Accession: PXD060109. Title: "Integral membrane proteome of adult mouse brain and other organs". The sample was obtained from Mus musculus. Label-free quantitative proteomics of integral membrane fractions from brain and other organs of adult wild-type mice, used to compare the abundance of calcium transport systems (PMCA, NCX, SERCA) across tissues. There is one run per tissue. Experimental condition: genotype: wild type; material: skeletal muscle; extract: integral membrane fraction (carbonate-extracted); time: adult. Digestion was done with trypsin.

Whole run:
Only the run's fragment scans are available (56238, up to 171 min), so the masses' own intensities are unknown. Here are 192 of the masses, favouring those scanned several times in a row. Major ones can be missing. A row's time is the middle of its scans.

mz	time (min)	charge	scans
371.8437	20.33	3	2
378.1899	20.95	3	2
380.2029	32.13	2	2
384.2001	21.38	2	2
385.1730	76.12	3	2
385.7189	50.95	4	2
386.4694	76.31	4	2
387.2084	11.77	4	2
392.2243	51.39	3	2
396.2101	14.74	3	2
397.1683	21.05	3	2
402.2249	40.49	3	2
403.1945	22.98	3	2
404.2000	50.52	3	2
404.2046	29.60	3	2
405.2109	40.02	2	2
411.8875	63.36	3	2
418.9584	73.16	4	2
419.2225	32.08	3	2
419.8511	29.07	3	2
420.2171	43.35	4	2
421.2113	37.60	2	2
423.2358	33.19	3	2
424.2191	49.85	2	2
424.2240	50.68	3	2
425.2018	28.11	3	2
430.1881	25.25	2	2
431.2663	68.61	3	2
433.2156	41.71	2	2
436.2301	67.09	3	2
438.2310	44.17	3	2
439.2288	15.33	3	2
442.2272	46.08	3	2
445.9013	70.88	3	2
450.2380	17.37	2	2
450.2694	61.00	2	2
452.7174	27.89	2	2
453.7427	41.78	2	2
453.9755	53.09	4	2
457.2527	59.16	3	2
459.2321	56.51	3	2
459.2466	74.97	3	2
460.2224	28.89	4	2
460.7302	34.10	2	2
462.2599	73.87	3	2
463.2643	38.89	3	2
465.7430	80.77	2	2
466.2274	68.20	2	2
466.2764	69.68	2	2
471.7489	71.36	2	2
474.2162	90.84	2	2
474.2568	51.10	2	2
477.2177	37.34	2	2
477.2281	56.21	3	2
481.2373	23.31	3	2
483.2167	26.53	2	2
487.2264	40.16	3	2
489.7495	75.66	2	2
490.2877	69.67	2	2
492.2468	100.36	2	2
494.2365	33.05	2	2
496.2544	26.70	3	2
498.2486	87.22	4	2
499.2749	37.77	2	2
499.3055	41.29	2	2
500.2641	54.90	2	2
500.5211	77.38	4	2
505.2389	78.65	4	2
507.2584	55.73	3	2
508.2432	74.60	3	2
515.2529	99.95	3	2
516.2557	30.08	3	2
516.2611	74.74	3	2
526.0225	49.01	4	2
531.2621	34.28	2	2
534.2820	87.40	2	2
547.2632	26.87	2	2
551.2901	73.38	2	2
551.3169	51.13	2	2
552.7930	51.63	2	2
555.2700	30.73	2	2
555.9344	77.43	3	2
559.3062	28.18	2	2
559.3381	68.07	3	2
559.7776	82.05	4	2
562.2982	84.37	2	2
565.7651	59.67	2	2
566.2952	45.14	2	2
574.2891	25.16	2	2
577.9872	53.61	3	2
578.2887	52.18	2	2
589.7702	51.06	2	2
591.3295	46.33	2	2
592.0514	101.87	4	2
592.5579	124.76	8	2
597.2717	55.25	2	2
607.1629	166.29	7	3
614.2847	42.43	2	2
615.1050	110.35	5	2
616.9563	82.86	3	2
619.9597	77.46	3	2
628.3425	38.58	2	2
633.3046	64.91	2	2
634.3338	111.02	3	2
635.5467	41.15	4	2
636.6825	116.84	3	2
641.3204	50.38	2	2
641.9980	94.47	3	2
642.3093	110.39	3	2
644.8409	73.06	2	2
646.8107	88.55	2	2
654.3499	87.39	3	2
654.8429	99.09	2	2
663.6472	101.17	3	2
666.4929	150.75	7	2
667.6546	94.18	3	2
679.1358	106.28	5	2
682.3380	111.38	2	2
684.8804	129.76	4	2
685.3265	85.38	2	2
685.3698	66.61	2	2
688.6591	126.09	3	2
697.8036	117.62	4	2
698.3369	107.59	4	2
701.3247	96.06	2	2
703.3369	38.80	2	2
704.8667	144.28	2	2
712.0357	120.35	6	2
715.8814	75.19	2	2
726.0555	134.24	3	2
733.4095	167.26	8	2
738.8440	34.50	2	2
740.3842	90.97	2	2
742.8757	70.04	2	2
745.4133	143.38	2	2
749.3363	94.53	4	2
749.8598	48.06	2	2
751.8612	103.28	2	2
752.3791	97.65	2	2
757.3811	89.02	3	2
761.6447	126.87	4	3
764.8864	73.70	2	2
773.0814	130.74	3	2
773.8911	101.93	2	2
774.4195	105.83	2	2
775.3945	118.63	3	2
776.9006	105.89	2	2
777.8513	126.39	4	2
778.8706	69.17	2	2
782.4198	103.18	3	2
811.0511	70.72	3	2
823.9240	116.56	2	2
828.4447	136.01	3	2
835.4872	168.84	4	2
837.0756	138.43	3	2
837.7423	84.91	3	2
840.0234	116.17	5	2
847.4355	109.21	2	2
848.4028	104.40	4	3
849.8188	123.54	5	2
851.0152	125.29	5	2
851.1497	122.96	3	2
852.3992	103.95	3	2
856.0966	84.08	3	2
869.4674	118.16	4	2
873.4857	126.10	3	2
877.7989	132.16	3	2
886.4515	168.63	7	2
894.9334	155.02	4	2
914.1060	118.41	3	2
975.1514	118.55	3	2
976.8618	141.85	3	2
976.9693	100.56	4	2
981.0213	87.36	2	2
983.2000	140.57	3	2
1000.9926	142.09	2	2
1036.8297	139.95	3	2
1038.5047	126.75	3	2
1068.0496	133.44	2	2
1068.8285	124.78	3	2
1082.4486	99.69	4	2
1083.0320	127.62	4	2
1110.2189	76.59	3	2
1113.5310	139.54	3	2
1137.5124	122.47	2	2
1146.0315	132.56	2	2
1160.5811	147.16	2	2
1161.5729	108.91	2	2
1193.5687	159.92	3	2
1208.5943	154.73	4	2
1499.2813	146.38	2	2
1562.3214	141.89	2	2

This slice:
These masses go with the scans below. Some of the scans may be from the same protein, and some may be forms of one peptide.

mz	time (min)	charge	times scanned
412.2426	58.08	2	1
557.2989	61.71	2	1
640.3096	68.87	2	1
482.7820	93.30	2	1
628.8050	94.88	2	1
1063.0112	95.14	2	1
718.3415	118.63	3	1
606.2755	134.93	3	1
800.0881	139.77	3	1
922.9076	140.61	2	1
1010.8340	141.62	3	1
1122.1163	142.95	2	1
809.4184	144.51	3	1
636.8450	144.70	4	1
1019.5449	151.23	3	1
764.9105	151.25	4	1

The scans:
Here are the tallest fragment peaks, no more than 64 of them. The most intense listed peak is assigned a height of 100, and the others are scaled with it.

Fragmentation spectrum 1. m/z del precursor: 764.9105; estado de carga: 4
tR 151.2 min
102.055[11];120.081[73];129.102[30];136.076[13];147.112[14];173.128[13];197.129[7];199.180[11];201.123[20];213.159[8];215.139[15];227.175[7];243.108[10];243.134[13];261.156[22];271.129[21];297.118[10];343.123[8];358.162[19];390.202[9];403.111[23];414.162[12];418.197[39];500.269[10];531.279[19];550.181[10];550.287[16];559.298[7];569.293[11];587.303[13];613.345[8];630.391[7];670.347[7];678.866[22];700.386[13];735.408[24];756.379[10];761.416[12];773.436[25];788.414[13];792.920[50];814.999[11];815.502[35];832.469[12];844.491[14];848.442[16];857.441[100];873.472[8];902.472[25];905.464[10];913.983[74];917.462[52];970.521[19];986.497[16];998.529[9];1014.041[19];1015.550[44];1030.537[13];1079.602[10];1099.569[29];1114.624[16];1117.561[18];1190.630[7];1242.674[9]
Peaks accounted for: immonium E 102.06 | immonium F 120.08 | y1-H2O 129.10 | y1 147.11 | IS-CO internal 173.13 | LL-CO internal 199.18 | IS internal 201.12 | VI internal 213.16 | LL internal 227.18 | NQ internal 243.11 | a2 243.13 | y2 261.16 | b2 271.13 | LED internal 358.16 | y3 390.20 | b3 418.20 | LKEE internal 500.27 | b4 531.28 | b9-H2O 2+ 550.29 | b9 2+ 559.30 | y11-NH3 2+ 670.35 | y11 2+ 678.87 | y12 2+ 735.41 | y6 773.44 | b6 788.41 | y13 2+ 792.92 | y14-H2O 2+ 848.44 | y14 2+ 857.44 | y7 902.47 | y15-NH3 2+ 905.46 | y15 2+ 913.98 | b7 917.46 | y16 2+ 970.52 | y8-NH3 998.53 | y17 2+ 1014.04 | y8 1015.55 | b8 1030.54 | b9-H2O 1099.57 | y9 1114.62 | b9 1117.56 | b20-H2O 2+ 1190.63 | y10 1242.67
Proposed sequence: [Formyl]-ELFLKEEISLLEDLNQVIENRLENK (prob. 0.90)

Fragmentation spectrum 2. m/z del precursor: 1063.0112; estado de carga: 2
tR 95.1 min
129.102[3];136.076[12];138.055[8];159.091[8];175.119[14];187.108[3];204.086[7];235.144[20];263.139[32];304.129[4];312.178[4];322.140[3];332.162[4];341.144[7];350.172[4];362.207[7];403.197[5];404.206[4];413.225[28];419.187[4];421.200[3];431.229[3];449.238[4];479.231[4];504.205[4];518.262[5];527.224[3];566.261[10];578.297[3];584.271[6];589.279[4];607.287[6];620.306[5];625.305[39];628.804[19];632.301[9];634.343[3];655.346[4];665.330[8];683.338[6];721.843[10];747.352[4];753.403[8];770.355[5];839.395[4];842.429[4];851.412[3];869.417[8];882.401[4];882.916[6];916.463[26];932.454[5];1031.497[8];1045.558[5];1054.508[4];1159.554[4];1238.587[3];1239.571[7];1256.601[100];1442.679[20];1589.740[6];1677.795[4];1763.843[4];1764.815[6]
Peaks accounted for: immonium Y 136.08 | immonium W 159.09 | y1 175.12 | VS internal 187.11 | a2 235.14 | b2 263.14 | SSF-H2O internal 304.13 | y2 312.18 | SSF internal 322.14 | YVS-H2O internal 332.16 | PQD internal 341.14 | YVS internal 350.17 | b3 362.21 | y3 413.23 | b4-H2O 431.23 | b4 449.24 | PQDY internal 504.21 | b5-H2O 518.26 | WPQD internal 527.22 | y5-H2O 607.29 | y5 625.31 | y10 2+ 628.80 | PQDYK internal 632.30 | a6 655.35 | b6-H2O 665.33 | b6 683.34 | y11 2+ 721.84 | y6 753.40 | b7-H2O 851.41 | b7 869.42 | y14 2+ 882.40 | y7 916.46 | y8 1031.50 | y9 1159.55 | y10-H2O 1238.59 | y10-NH3 1239.57 | y10 1256.60 | y11 1442.68 | y12 1589.74
Proposed sequence: VYVSSFWPQDYKPDTHR (prob. 0.99)

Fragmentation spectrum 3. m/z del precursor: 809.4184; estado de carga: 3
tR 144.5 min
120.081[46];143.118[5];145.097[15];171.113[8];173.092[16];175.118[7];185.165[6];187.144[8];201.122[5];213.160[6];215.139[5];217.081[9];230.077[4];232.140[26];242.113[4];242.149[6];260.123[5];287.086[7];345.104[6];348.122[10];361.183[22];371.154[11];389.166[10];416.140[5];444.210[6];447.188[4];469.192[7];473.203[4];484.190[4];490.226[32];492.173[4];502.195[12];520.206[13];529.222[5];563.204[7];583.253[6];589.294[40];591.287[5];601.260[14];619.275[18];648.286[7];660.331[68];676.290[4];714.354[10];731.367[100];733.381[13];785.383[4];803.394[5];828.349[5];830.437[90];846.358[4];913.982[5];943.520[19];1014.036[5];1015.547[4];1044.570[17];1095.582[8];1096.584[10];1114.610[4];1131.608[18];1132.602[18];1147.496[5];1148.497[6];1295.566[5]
Peaks accounted for: b2 287.09 | b4-H2O 469.19 | y15 2+ 913.98 | y17 2+ 1014.04 | y8 1015.55 | y9 1114.61
Proposed sequence: [Formyl]-EEISLLEDLNQVIENRLENK (prob. 0.35)

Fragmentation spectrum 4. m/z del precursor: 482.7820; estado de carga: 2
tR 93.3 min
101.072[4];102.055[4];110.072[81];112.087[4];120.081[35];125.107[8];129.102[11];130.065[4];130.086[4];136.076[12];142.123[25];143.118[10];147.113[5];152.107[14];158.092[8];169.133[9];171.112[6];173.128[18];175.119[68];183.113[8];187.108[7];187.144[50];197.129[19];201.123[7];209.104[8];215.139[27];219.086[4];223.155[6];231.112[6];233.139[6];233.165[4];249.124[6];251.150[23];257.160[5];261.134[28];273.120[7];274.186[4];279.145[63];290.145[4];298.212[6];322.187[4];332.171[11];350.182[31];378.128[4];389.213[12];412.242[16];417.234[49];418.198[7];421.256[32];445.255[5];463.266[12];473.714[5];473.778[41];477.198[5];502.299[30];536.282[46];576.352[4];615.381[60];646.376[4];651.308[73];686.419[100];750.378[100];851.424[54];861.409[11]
Peaks accounted for: immonium H 110.07 | immonium R-NH3 112.09 | y1-NH3 158.09 | y1 175.12 | HA internal 209.10 | a2 251.15 | b2-H2O 261.13 | y2-NH3 273.12 | b2 279.15 | y2 290.15 | ALL internal 298.21 | a3 322.19 | b3-H2O 332.17 | b3 350.18 | y3 389.21 | y7 2+ 412.24 | b4-H2O 445.26 | b4 463.27 | precursor-H2O 2+ 473.78 | y4 502.30 | b5 576.35 | y5 615.38 | y6 686.42
Proposed sequence: [Formyl]-IHALLVDR (prob. 0.85)

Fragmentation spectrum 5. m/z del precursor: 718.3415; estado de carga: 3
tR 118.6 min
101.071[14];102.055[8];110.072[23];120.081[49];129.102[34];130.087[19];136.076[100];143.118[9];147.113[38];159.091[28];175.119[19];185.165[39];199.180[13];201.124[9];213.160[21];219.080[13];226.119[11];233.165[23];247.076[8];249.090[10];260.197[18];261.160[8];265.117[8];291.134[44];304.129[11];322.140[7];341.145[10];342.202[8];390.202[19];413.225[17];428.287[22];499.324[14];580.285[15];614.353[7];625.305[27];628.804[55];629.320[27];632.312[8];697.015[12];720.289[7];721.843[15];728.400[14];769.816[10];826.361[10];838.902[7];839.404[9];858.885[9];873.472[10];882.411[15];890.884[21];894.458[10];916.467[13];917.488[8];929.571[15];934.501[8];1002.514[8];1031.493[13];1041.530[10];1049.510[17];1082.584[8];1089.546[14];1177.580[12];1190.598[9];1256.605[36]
Against scan 2, the neutral mass is about 27.99 Da heavier. Recurring here: that scan's y3, y5, y7, y8, y10, y10 2+, y11 2+ and y14 2+. Moved by the same mass: scan 2's b2 to 291.13, b3 to 390.20.
Peaks accounted for: immonium Q 101.07 | immonium H 110.07 | immonium F 120.08 | immonium Y 136.08 | immonium W 159.09 | y1 175.12 | PQ internal 226.12 | b2 291.13 | SSF-H2O internal 304.13 | SSF internal 322.14 | PQD internal 341.15 | b3 390.20 | y3 413.23 | y9 2+ 580.29 | y5 625.31 | y10 2+ 628.80 | y11 2+ 721.84 | y13 2+ 838.90 | y13 2+ isotope 839.40 | y14 2+ 882.41 | y7 916.47 | y8 1031.49 | y10 1256.61
Proposed sequence: [Formyl]-VYVSSFWPQDYKPDTHR (prob. 0.85)

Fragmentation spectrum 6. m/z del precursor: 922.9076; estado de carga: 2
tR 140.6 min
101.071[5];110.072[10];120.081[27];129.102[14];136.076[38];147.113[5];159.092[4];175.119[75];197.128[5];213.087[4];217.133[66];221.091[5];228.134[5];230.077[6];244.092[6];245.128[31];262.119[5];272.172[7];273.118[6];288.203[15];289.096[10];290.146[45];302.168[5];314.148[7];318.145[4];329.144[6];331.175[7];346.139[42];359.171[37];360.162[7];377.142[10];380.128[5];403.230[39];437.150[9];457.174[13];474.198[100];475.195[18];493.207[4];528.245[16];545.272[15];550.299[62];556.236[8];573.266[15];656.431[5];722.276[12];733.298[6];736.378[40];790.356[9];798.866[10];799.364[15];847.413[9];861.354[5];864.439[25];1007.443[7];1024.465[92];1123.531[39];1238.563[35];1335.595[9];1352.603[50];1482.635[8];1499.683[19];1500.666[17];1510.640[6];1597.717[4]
Peaks accounted for: immonium Q 101.07 | immonium F 120.08 | immonium Y 136.08 | immonium W 159.09 | y1 175.12 | PF-CO internal 217.13 | a2 221.09 | ND internal 230.08 | PF internal 245.13 | FN internal 262.12 | y2-NH3 273.12 | C[Carbamidomethyl]Q internal 289.10 | y2 290.15 | a3 318.15 | NDV internal 329.14 | b3 346.14 | PFN internal 359.17 | FND internal 377.14 | y3 403.23 | PFND internal 474.20 | b4-H2O 475.20 | b4 493.21 | y4 550.30 | PFNDV internal 573.27 | b6 722.28 | PFNDVC[Carbamidomethyl] internal 733.30 | y5 736.38 | y12-NH3 2+ 790.36 | y12 2+ 798.87 | y12 2+ isotope 799.36 | y6-NH3 847.41 | y6 864.44 | y7-NH3 1007.44 | y7 1024.47 | y8 1123.53 | y9 1238.56 | y10 1352.60 | y11-NH3 1482.64 | y11 1499.68
Proposed sequence: [Formyl]-GYPFNDVC[Carbamidomethyl]QWFIDR (prob. 0.90)

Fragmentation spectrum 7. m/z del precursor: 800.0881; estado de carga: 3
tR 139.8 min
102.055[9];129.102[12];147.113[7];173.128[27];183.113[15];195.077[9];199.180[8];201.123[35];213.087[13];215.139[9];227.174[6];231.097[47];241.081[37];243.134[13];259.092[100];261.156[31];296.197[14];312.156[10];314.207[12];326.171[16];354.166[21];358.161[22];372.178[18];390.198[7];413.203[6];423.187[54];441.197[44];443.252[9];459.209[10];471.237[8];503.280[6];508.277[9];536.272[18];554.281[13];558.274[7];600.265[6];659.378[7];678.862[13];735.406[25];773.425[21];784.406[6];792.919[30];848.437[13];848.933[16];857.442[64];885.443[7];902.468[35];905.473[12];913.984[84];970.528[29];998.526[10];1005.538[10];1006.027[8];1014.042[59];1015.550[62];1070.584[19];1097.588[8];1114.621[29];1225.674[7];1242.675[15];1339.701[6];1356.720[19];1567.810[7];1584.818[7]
Compared with scan 1, the neutral mass is about 658.37 Da lighter. Recurring here: that scan's y10, y11 2+, y12 2+, y13 2+, y14 2+, y15 2+, y16 2+ and y17 2+. Moved by the same mass: scan 1's b7 to 259.09 (b2 here).
Peaks accounted for: a1 102.06 | y1-H2O 129.10 | y1 147.11 | IS-CO internal 173.13 | IS-H2O internal 183.11 | LL-CO internal 199.18 | IS internal 201.12 | EI-CO internal 215.14 | LL internal 227.17 | a2 231.10 | b2-H2O 241.08 | EI internal 243.13 | b2 259.09 | y2 261.16 | ISL-H2O internal 296.20 | ISL internal 314.21 | b3-H2O 354.17 | LED internal 358.16 | b3 372.18 | y3 390.20 | b4-H2O 441.20 | EISL internal 443.25 | b4 459.21 | y4 503.28 | y8 2+ 508.28 | b5-H2O 554.28 | y5 659.38 | y11 2+ 678.86 | y12 2+ 735.41 | y6 773.43 | y13-NH3 2+ 784.41 | y13 2+ 792.92 | y14-H2O 2+ 848.44 | y14-NH3 2+ 848.93 | y14 2+ 857.44 | y7-NH3 885.44 | y7 902.47 | y15-NH3 2+ 905.47 | y15 2+ 913.98 | y16 2+ 970.53 | y8-NH3 998.53 | y17 2+ 1014.04 | y8 1015.55 | y18 2+ 1070.58 | y9-NH3 1097.59 | y9 1114.62 | y10 1242.68 | y11-NH3 1339.70 | y11 1356.72 | y13-NH3 1567.81 | y13 1584.82
Proposed sequence: EEISLLEDLNQVIENRLENK (prob. 0.99)

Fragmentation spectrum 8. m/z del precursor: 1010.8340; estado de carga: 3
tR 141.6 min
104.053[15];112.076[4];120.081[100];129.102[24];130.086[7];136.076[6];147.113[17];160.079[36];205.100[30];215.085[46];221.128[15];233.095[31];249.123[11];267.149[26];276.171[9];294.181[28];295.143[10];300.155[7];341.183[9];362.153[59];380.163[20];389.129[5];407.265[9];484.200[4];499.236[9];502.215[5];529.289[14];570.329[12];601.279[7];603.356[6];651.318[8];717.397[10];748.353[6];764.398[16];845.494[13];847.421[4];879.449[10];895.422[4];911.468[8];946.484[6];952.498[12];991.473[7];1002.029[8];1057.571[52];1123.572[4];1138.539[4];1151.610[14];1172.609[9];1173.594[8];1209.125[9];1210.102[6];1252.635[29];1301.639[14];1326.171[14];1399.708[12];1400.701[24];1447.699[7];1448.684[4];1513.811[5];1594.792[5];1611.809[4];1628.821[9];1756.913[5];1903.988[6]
Peaks accounted for: immonium M 104.05 | immonium F 120.08 | y1-H2O 129.10 | y1-NH3 130.09 | immonium Y 136.08 | y1 147.11 | a2 205.10 | b2-H2O 215.09 | TF-CO internal 221.13 | b2 233.10 | TF internal 249.12 | FF-CO internal 267.15 | y2-H2O 276.17 | y2 294.18 | FF internal 295.14 | GEL internal 300.16 | PDK internal 341.18 | b3-H2O 362.15 | b3 380.16 | SDGE internal 389.13 | y3 407.27 | y8 2+ 529.29 | y4 570.33 | y10 2+ 651.32 | y5 717.40 | PDKFYI internal 764.40 | y6 845.49 | y15 2+ 952.50 | y16 2+ 1002.03 | y8 1057.57 | y19 2+ 1151.61 | y9 1172.61 | y20 2+ 1209.13 | y21 2+ 1252.64 | y10 1301.64 | y22 2+ 1326.17 | y23 2+ 1399.71 | y11 1400.70 | y13-NH3 1611.81 | y13 1628.82 | y14 1756.91 | y15 1903.99
Proposed sequence: MTFFSDGELVFKDIVEDPDKFYIFK (prob. 0.99)

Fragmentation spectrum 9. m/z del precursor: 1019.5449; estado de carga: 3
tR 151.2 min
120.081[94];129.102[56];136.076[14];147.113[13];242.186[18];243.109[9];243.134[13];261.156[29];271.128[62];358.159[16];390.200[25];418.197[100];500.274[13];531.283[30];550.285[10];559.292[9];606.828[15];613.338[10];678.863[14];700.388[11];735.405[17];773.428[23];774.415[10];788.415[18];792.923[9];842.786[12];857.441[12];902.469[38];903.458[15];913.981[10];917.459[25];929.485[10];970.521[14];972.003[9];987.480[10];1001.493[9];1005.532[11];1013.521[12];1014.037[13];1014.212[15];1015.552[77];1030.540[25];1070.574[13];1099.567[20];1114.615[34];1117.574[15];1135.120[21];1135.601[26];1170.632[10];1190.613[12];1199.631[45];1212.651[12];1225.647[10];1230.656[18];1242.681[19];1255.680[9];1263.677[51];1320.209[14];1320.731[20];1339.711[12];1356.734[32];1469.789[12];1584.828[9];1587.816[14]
Same neutral mass as scan 1, in a different charge state and at about the same time. Shared peaks include that scan's y10, y11 2+, y12 2+, y13 2+, y14 2+, y15 2+, y16 2+ and y17 2+.
Peaks accounted for: immonium F 120.08 | y1-H2O 129.10 | y1 147.11 | LK internal 242.19 | NQ internal 243.11 | a2 243.13 | y2 261.16 | b2 271.13 | LED internal 358.16 | y3 390.20 | b3 418.20 | LKEE internal 500.27 | b4 531.28 | b9-H2O 2+ 550.29 | b9 2+ 559.29 | b10-H2O 2+ 606.83 | y10-NH3 2+ 613.34 | y11 2+ 678.86 | y12 2+ 735.41 | y6 773.43 | b6 788.42 | y13 2+ 792.92 | y14 2+ 857.44 | y7 902.47 | y15 2+ 913.98 | b7 917.46 | y16 2+ 970.52 | b16 2+ 972.00 | y17-NH3 2+ 1005.53 | precursor-H2O 3+ 1013.52 | y17 2+ 1014.04 | y8 1015.55 | b8 1030.54 | y18 2+ 1070.57 | b9-H2O 1099.57 | y9 1114.62 | b9 1117.57 | y19 2+ 1135.12 | b20-H2O 2+ 1190.61 | b20 2+ 1199.63 | b10-H2O 1212.65 | y10-NH3 1225.65 | b10 1230.66 | y10 1242.68 | y21 2+ 1263.68 | y22 2+ 1320.21 | y11-NH3 1339.71 | y11 1356.73 | y12 1469.79 | y13 1584.83 | b13 1587.82
Proposed sequence: [Formyl]-ELFLKEEISLLEDLNQVIENRLENK (prob. 0.90)

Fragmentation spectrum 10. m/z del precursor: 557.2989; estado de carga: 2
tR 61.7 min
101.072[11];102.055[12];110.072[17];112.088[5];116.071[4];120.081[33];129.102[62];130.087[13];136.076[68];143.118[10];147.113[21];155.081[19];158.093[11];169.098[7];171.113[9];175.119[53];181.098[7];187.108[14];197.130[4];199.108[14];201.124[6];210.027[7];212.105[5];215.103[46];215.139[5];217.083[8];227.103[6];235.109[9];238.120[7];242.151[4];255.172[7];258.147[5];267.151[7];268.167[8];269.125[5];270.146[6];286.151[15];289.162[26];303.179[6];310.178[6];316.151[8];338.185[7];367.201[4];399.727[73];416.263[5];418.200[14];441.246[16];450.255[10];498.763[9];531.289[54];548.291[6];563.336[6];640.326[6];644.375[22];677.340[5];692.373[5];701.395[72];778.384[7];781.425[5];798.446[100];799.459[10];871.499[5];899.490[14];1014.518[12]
Peaks accounted for: immonium E 102.06 | immonium R-NH3 112.09 | GI-CO internal 143.12 | PG internal 155.08 | y1-NH3 158.09 | GI internal 171.11 | y1 175.12 | TP-H2O internal 181.10 | a2 187.11 | TP internal 199.11 | b2 215.10 | DT internal 217.08 | PGI internal 268.17 | y2 289.16 | b3 316.15 | y7 2+ 399.73 | y3 418.20 | y8-H2O 2+ 441.25 | y8 2+ 450.26 | y9-H2O 2+ 498.76 | y4 531.29 | precursor-H2O 2+ 548.29 | y5 644.38 | y6 701.40 | y7-NH3 781.43 | y7 798.45 | y8 899.49 | y9 1014.52
Proposed sequence: VDTPGIIENR (prob. 0.99)

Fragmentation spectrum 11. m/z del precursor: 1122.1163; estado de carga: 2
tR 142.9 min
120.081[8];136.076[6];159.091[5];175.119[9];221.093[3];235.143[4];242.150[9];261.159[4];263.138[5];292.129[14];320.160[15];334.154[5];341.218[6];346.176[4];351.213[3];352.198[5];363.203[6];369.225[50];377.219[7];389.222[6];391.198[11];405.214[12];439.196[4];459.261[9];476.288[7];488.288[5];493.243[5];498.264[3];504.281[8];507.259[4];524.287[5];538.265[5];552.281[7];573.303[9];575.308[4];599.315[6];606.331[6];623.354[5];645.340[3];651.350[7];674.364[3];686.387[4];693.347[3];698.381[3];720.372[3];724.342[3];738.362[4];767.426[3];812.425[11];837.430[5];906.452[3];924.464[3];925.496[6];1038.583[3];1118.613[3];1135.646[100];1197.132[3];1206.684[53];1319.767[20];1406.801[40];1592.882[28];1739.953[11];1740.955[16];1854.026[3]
Peaks accounted for: immonium F 120.08 | immonium Y 136.08 | immonium W 159.09 | y1 175.12 | YG internal 221.09 | a2 235.14 | GAL internal 242.15 | LF internal 261.16 | b2 263.14 | YGA internal 292.13 | b3 320.16 | FW internal 334.15 | LIN internal 341.22 | y3-H2O 351.21 | y3-NH3 352.20 | a4 363.20 | y3 369.23 | b4 391.20 | YGAL internal 405.21 | a5 476.29 | y4 498.26 | b5 504.28 | y5 599.32 | a6 623.35 | b6 651.35 | y6 698.38 | y7 812.43 | b7 837.43 | b8-H2O 906.45 | b8 924.46 | y10-NH3 1118.61 | y10 1135.65 | y11 1206.68 | y12 1319.77 | y13 1406.80 | y14 1592.88 | y15 1739.95 | y15 isotope 1740.96
Proposed sequence: VYGALFWSLAPLINVTEPPR (prob. 0.99)

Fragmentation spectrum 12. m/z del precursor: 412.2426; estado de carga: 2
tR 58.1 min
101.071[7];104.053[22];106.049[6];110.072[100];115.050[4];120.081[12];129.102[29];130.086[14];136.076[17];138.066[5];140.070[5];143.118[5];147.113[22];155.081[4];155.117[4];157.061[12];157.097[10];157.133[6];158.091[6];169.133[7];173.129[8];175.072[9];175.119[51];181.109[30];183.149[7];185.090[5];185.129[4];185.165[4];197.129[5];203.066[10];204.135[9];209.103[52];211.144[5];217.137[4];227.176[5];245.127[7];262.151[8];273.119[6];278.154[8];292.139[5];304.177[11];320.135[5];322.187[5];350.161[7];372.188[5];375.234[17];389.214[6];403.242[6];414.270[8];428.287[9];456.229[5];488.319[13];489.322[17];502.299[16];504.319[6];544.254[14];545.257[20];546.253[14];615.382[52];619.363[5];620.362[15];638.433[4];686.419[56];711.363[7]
Compared with scan 4, this peptide measures about 141.08 Da lighter. Recurring here: that scan's y1, y3, y4, y5 and y6. Shifted by that mass: that scan's b3 to 209.10 (b2 here), b4 to 322.19 (b3 here).
Peaks accounted for: immonium H 110.07 | AL-CO internal 157.13 | y1-NH3 158.09 | y1 175.12 | a2 181.11 | AL internal 185.13 | b2 209.10 | LL internal 227.18 | y2-NH3 273.12 | b3-H2O 304.18 | b3 322.19 | y3-NH3 372.19 | y3 389.21 | precursor-H2O 2+ 403.24 | y4 502.30 | y5 615.38 | y6 686.42
Proposed sequence: HALLVDR (prob. 0.98)

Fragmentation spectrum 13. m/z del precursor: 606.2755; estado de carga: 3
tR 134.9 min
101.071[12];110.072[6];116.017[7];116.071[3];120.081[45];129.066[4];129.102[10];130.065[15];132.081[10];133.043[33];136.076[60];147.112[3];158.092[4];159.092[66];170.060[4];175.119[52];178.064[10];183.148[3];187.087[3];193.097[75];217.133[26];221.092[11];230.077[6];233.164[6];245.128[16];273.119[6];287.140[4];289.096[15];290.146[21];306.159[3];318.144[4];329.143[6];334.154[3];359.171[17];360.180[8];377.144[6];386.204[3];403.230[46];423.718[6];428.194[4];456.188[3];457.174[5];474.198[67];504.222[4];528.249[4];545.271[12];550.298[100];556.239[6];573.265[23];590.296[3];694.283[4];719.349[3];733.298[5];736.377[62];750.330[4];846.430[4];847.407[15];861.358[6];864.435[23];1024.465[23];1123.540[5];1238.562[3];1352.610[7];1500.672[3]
Relative to scan 6, this peptide measures about 28.00 Da lighter. The peaks in common include scan 6's y3, y4, y5, y6, y7, y8, y9 and y10. Moved by the same mass: that scan's b3 to 318.14, b6 to 694.28.
Peaks accounted for: immonium Q 101.07 | immonium F 120.08 | immonium C(cam) 133.04 | immonium Y 136.08 | y1-NH3 158.09 | immonium W 159.09 | y1 175.12 | a2 193.10 | PF-CO internal 217.13 | b2 221.09 | ND internal 230.08 | PF internal 245.13 | y2-NH3 273.12 | C[Carbamidomethyl]Q internal 289.10 | y2 290.15 | WF-CO internal 306.16 | b3 318.14 | NDV internal 329.14 | WF internal 334.15 | PFN internal 359.17 | y5-NH3 2+ 360.18 | FND internal 377.14 | y3-NH3 386.20 | y3 403.23 | y6-H2O 2+ 423.72 | PFND internal 474.20 | y7-NH3 2+ 504.22 | y4 550.30 | PFNDV internal 573.27 | b6 694.28 | y5-NH3 719.35 | PFNDVC[Carbamidomethyl] internal 733.30 | y5 736.38 | y6-H2O 846.43 | y6-NH3 847.41 | y6 864.44 | y7 1024.47 | y8 1123.54 | y9 1238.56 | y10 1352.61
Proposed sequence: GYPFNDVC[Carbamidomethyl]QWFIDR (prob. 0.99)

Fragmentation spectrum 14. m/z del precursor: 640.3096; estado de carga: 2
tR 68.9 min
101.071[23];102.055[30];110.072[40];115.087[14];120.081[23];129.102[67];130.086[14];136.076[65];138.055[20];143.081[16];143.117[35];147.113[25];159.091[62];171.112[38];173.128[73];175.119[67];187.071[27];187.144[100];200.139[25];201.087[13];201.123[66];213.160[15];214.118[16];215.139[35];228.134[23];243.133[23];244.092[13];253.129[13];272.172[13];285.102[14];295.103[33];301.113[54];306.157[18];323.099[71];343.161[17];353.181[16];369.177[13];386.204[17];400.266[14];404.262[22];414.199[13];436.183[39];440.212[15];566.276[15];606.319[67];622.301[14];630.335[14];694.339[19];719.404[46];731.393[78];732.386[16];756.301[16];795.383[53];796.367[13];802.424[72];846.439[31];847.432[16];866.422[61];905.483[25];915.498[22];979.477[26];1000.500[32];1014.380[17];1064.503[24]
Peaks accounted for: immonium Q 101.07 | y1 175.12 | b2 187.07 | b3 301.11 | y2 306.16 | a4 386.20 | b4 414.20 | y4 566.28 | y5-CH4SO 630.34 | y5 694.34 | y6 795.38 | y7-CH4SO 802.42 | y7 866.42
Proposed sequence: ADNLATQM[Oxidation]LMR (prob. 0.85); ADNLATQMLM[Oxidation]R (prob. 0.15)

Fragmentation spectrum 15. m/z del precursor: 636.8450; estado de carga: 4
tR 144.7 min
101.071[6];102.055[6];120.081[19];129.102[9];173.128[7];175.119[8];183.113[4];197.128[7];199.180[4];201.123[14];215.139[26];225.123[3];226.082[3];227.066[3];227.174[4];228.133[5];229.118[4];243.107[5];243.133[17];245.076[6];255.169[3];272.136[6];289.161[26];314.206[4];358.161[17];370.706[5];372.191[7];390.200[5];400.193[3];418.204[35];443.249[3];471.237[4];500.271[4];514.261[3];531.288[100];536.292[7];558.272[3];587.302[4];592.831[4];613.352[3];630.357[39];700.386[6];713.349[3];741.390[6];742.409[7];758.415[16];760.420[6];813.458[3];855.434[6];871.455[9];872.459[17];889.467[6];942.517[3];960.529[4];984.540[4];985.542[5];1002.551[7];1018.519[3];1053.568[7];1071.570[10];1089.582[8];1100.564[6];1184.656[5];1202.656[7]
Peaks accounted for: immonium Q 101.07 | a1 102.06 | immonium F 120.08 | IS-CO internal 173.13 | y1 175.12 | IS-H2O internal 183.11 | LL-CO internal 199.18 | IS internal 201.12 | a2 215.14 | b2-H2O 225.12 | ED-H2O internal 227.07 | LL internal 227.17 | LN internal 228.13 | DL internal 229.12 | NQ internal 243.11 | b2 243.13 | ED internal 245.08 | y2-NH3 272.14 | y2 289.16 | ISL internal 314.21 | LED internal 358.16 | y6-H2O 2+ 370.71 | b3-H2O 372.19 | b3 390.20 | y3-H2O 400.19 | y3 418.20 | EISL internal 443.25 | LKEE internal 500.27 | y4-NH3 514.26 | y4 531.29 | b9-H2O 2+ 536.29 | b10-H2O 2+ 592.83 | y5 630.36 | y6-NH3 741.39 | b6-H2O 742.41 | y6 758.42 | b6 760.42 | y7-NH3 855.43 | b7-H2O 871.46 | y7 872.46 | b7 889.47 | b8-H2O 984.54 | y8 985.54 | b8 1002.55 | b9-H2O 1071.57 | b9 1089.58 | y9 1100.56 | b10-H2O 1184.66 | b10 1202.66
Proposed sequence: ELFLKEEISLLEDLNQVIENR (prob. 0.99)

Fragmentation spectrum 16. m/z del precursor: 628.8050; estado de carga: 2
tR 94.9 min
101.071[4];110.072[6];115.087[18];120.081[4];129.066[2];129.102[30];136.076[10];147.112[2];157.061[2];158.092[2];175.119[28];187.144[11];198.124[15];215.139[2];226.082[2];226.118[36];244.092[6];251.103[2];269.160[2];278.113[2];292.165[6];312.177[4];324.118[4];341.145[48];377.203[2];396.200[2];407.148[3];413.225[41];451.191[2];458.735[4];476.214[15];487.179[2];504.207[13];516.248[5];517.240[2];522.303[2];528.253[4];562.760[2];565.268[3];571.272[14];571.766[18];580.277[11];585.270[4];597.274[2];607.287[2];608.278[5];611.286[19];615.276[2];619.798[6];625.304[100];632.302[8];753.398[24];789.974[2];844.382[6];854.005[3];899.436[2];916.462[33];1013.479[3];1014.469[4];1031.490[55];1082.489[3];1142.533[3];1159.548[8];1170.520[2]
Relative to scan 2, this peptide measures about 868.41 Da lighter. Recurring here: scan 2's y1, y2, y3, y5, y6, y7, y8 and y9.
Peaks accounted for: immonium Q 101.07 | immonium H 110.07 | immonium Y 136.08 | y1-NH3 158.09 | y1 175.12 | a2 198.12 | b2 226.12 | QD internal 244.09 | YK internal 292.17 | y2 312.18 | b3-NH3 324.12 | b3 341.15 | y6 2+ 377.20 | y3-NH3 396.20 | y3 413.23 | PDTH internal 451.19 | y7 2+ 458.74 | a4 476.21 | b4-NH3 487.18 | b4 504.21 | y8 2+ 516.25 | y4 528.25 | y9-H2O 2+ 571.27 | y9-NH3 2+ 571.77 | y9 2+ 580.28 | y5-NH3 608.28 | b5-NH3 615.28 | precursor-H2O 2+ 619.80 | y5 625.30 | b5 632.30 | y6 753.40 | b7 844.38 | y7-NH3 899.44 | y7 916.46 | y8-H2O 1013.48 | y8-NH3 1014.47 | y8 1031.49 | b9 1082.49 | y9 1159.55
Proposed sequence: PQDYKPDTHR (prob. 0.99)

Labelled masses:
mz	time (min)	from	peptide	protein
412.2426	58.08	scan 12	HALLVDR	Srl
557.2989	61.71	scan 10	VDTPGIIENR	Srl
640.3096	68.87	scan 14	ADNLATQM[Oxidation]LMR (site uncertain)	Srl
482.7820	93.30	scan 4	[Formyl]-IHALLVDR	Srl
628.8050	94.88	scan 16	PQDYKPDTHR	Srl
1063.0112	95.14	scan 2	VYVSSFWPQDYKPDTHR	Srl
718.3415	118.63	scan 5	[Formyl]-VYVSSFWPQDYKPDTHR	Srl
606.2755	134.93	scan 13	GYPFNDVC[Carbamidomethyl]QWFIDR	Srl
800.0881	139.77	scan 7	EEISLLEDLNQVIENRLENK	Srl
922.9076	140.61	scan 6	[Formyl]-GYPFNDVC[Carbamidomethyl]QWFIDR	Srl
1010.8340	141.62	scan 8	MTFFSDGELVFKDIVEDPDKFYIFK	Srl
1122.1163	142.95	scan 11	VYGALFWSLAPLINVTEPPR	Srl
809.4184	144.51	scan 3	[Formyl]-EEISLLEDLNQVIENRLENK (only a guess)	Srl, if the peptide is right
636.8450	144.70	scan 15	ELFLKEEISLLEDLNQVIENR	Srl
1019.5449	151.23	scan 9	[Formyl]-ELFLKEEISLLEDLNQVIENRLENK	Srl
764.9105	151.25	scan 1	[Formyl]-ELFLKEEISLLEDLNQVIENRLENK	Srl

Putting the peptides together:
- Scans 1, 2, 4, 5, 6, 7, 8, 9, 10, 11, 12, 13, 14, 15 and 16: 12 peptides of Sarcalumenin (Srl, Q7TQ48). These scans cover residues 188-197, 203-216, 256-328, 341-348 and 357-381 of its 472 residues. Scan 3 may belong here too.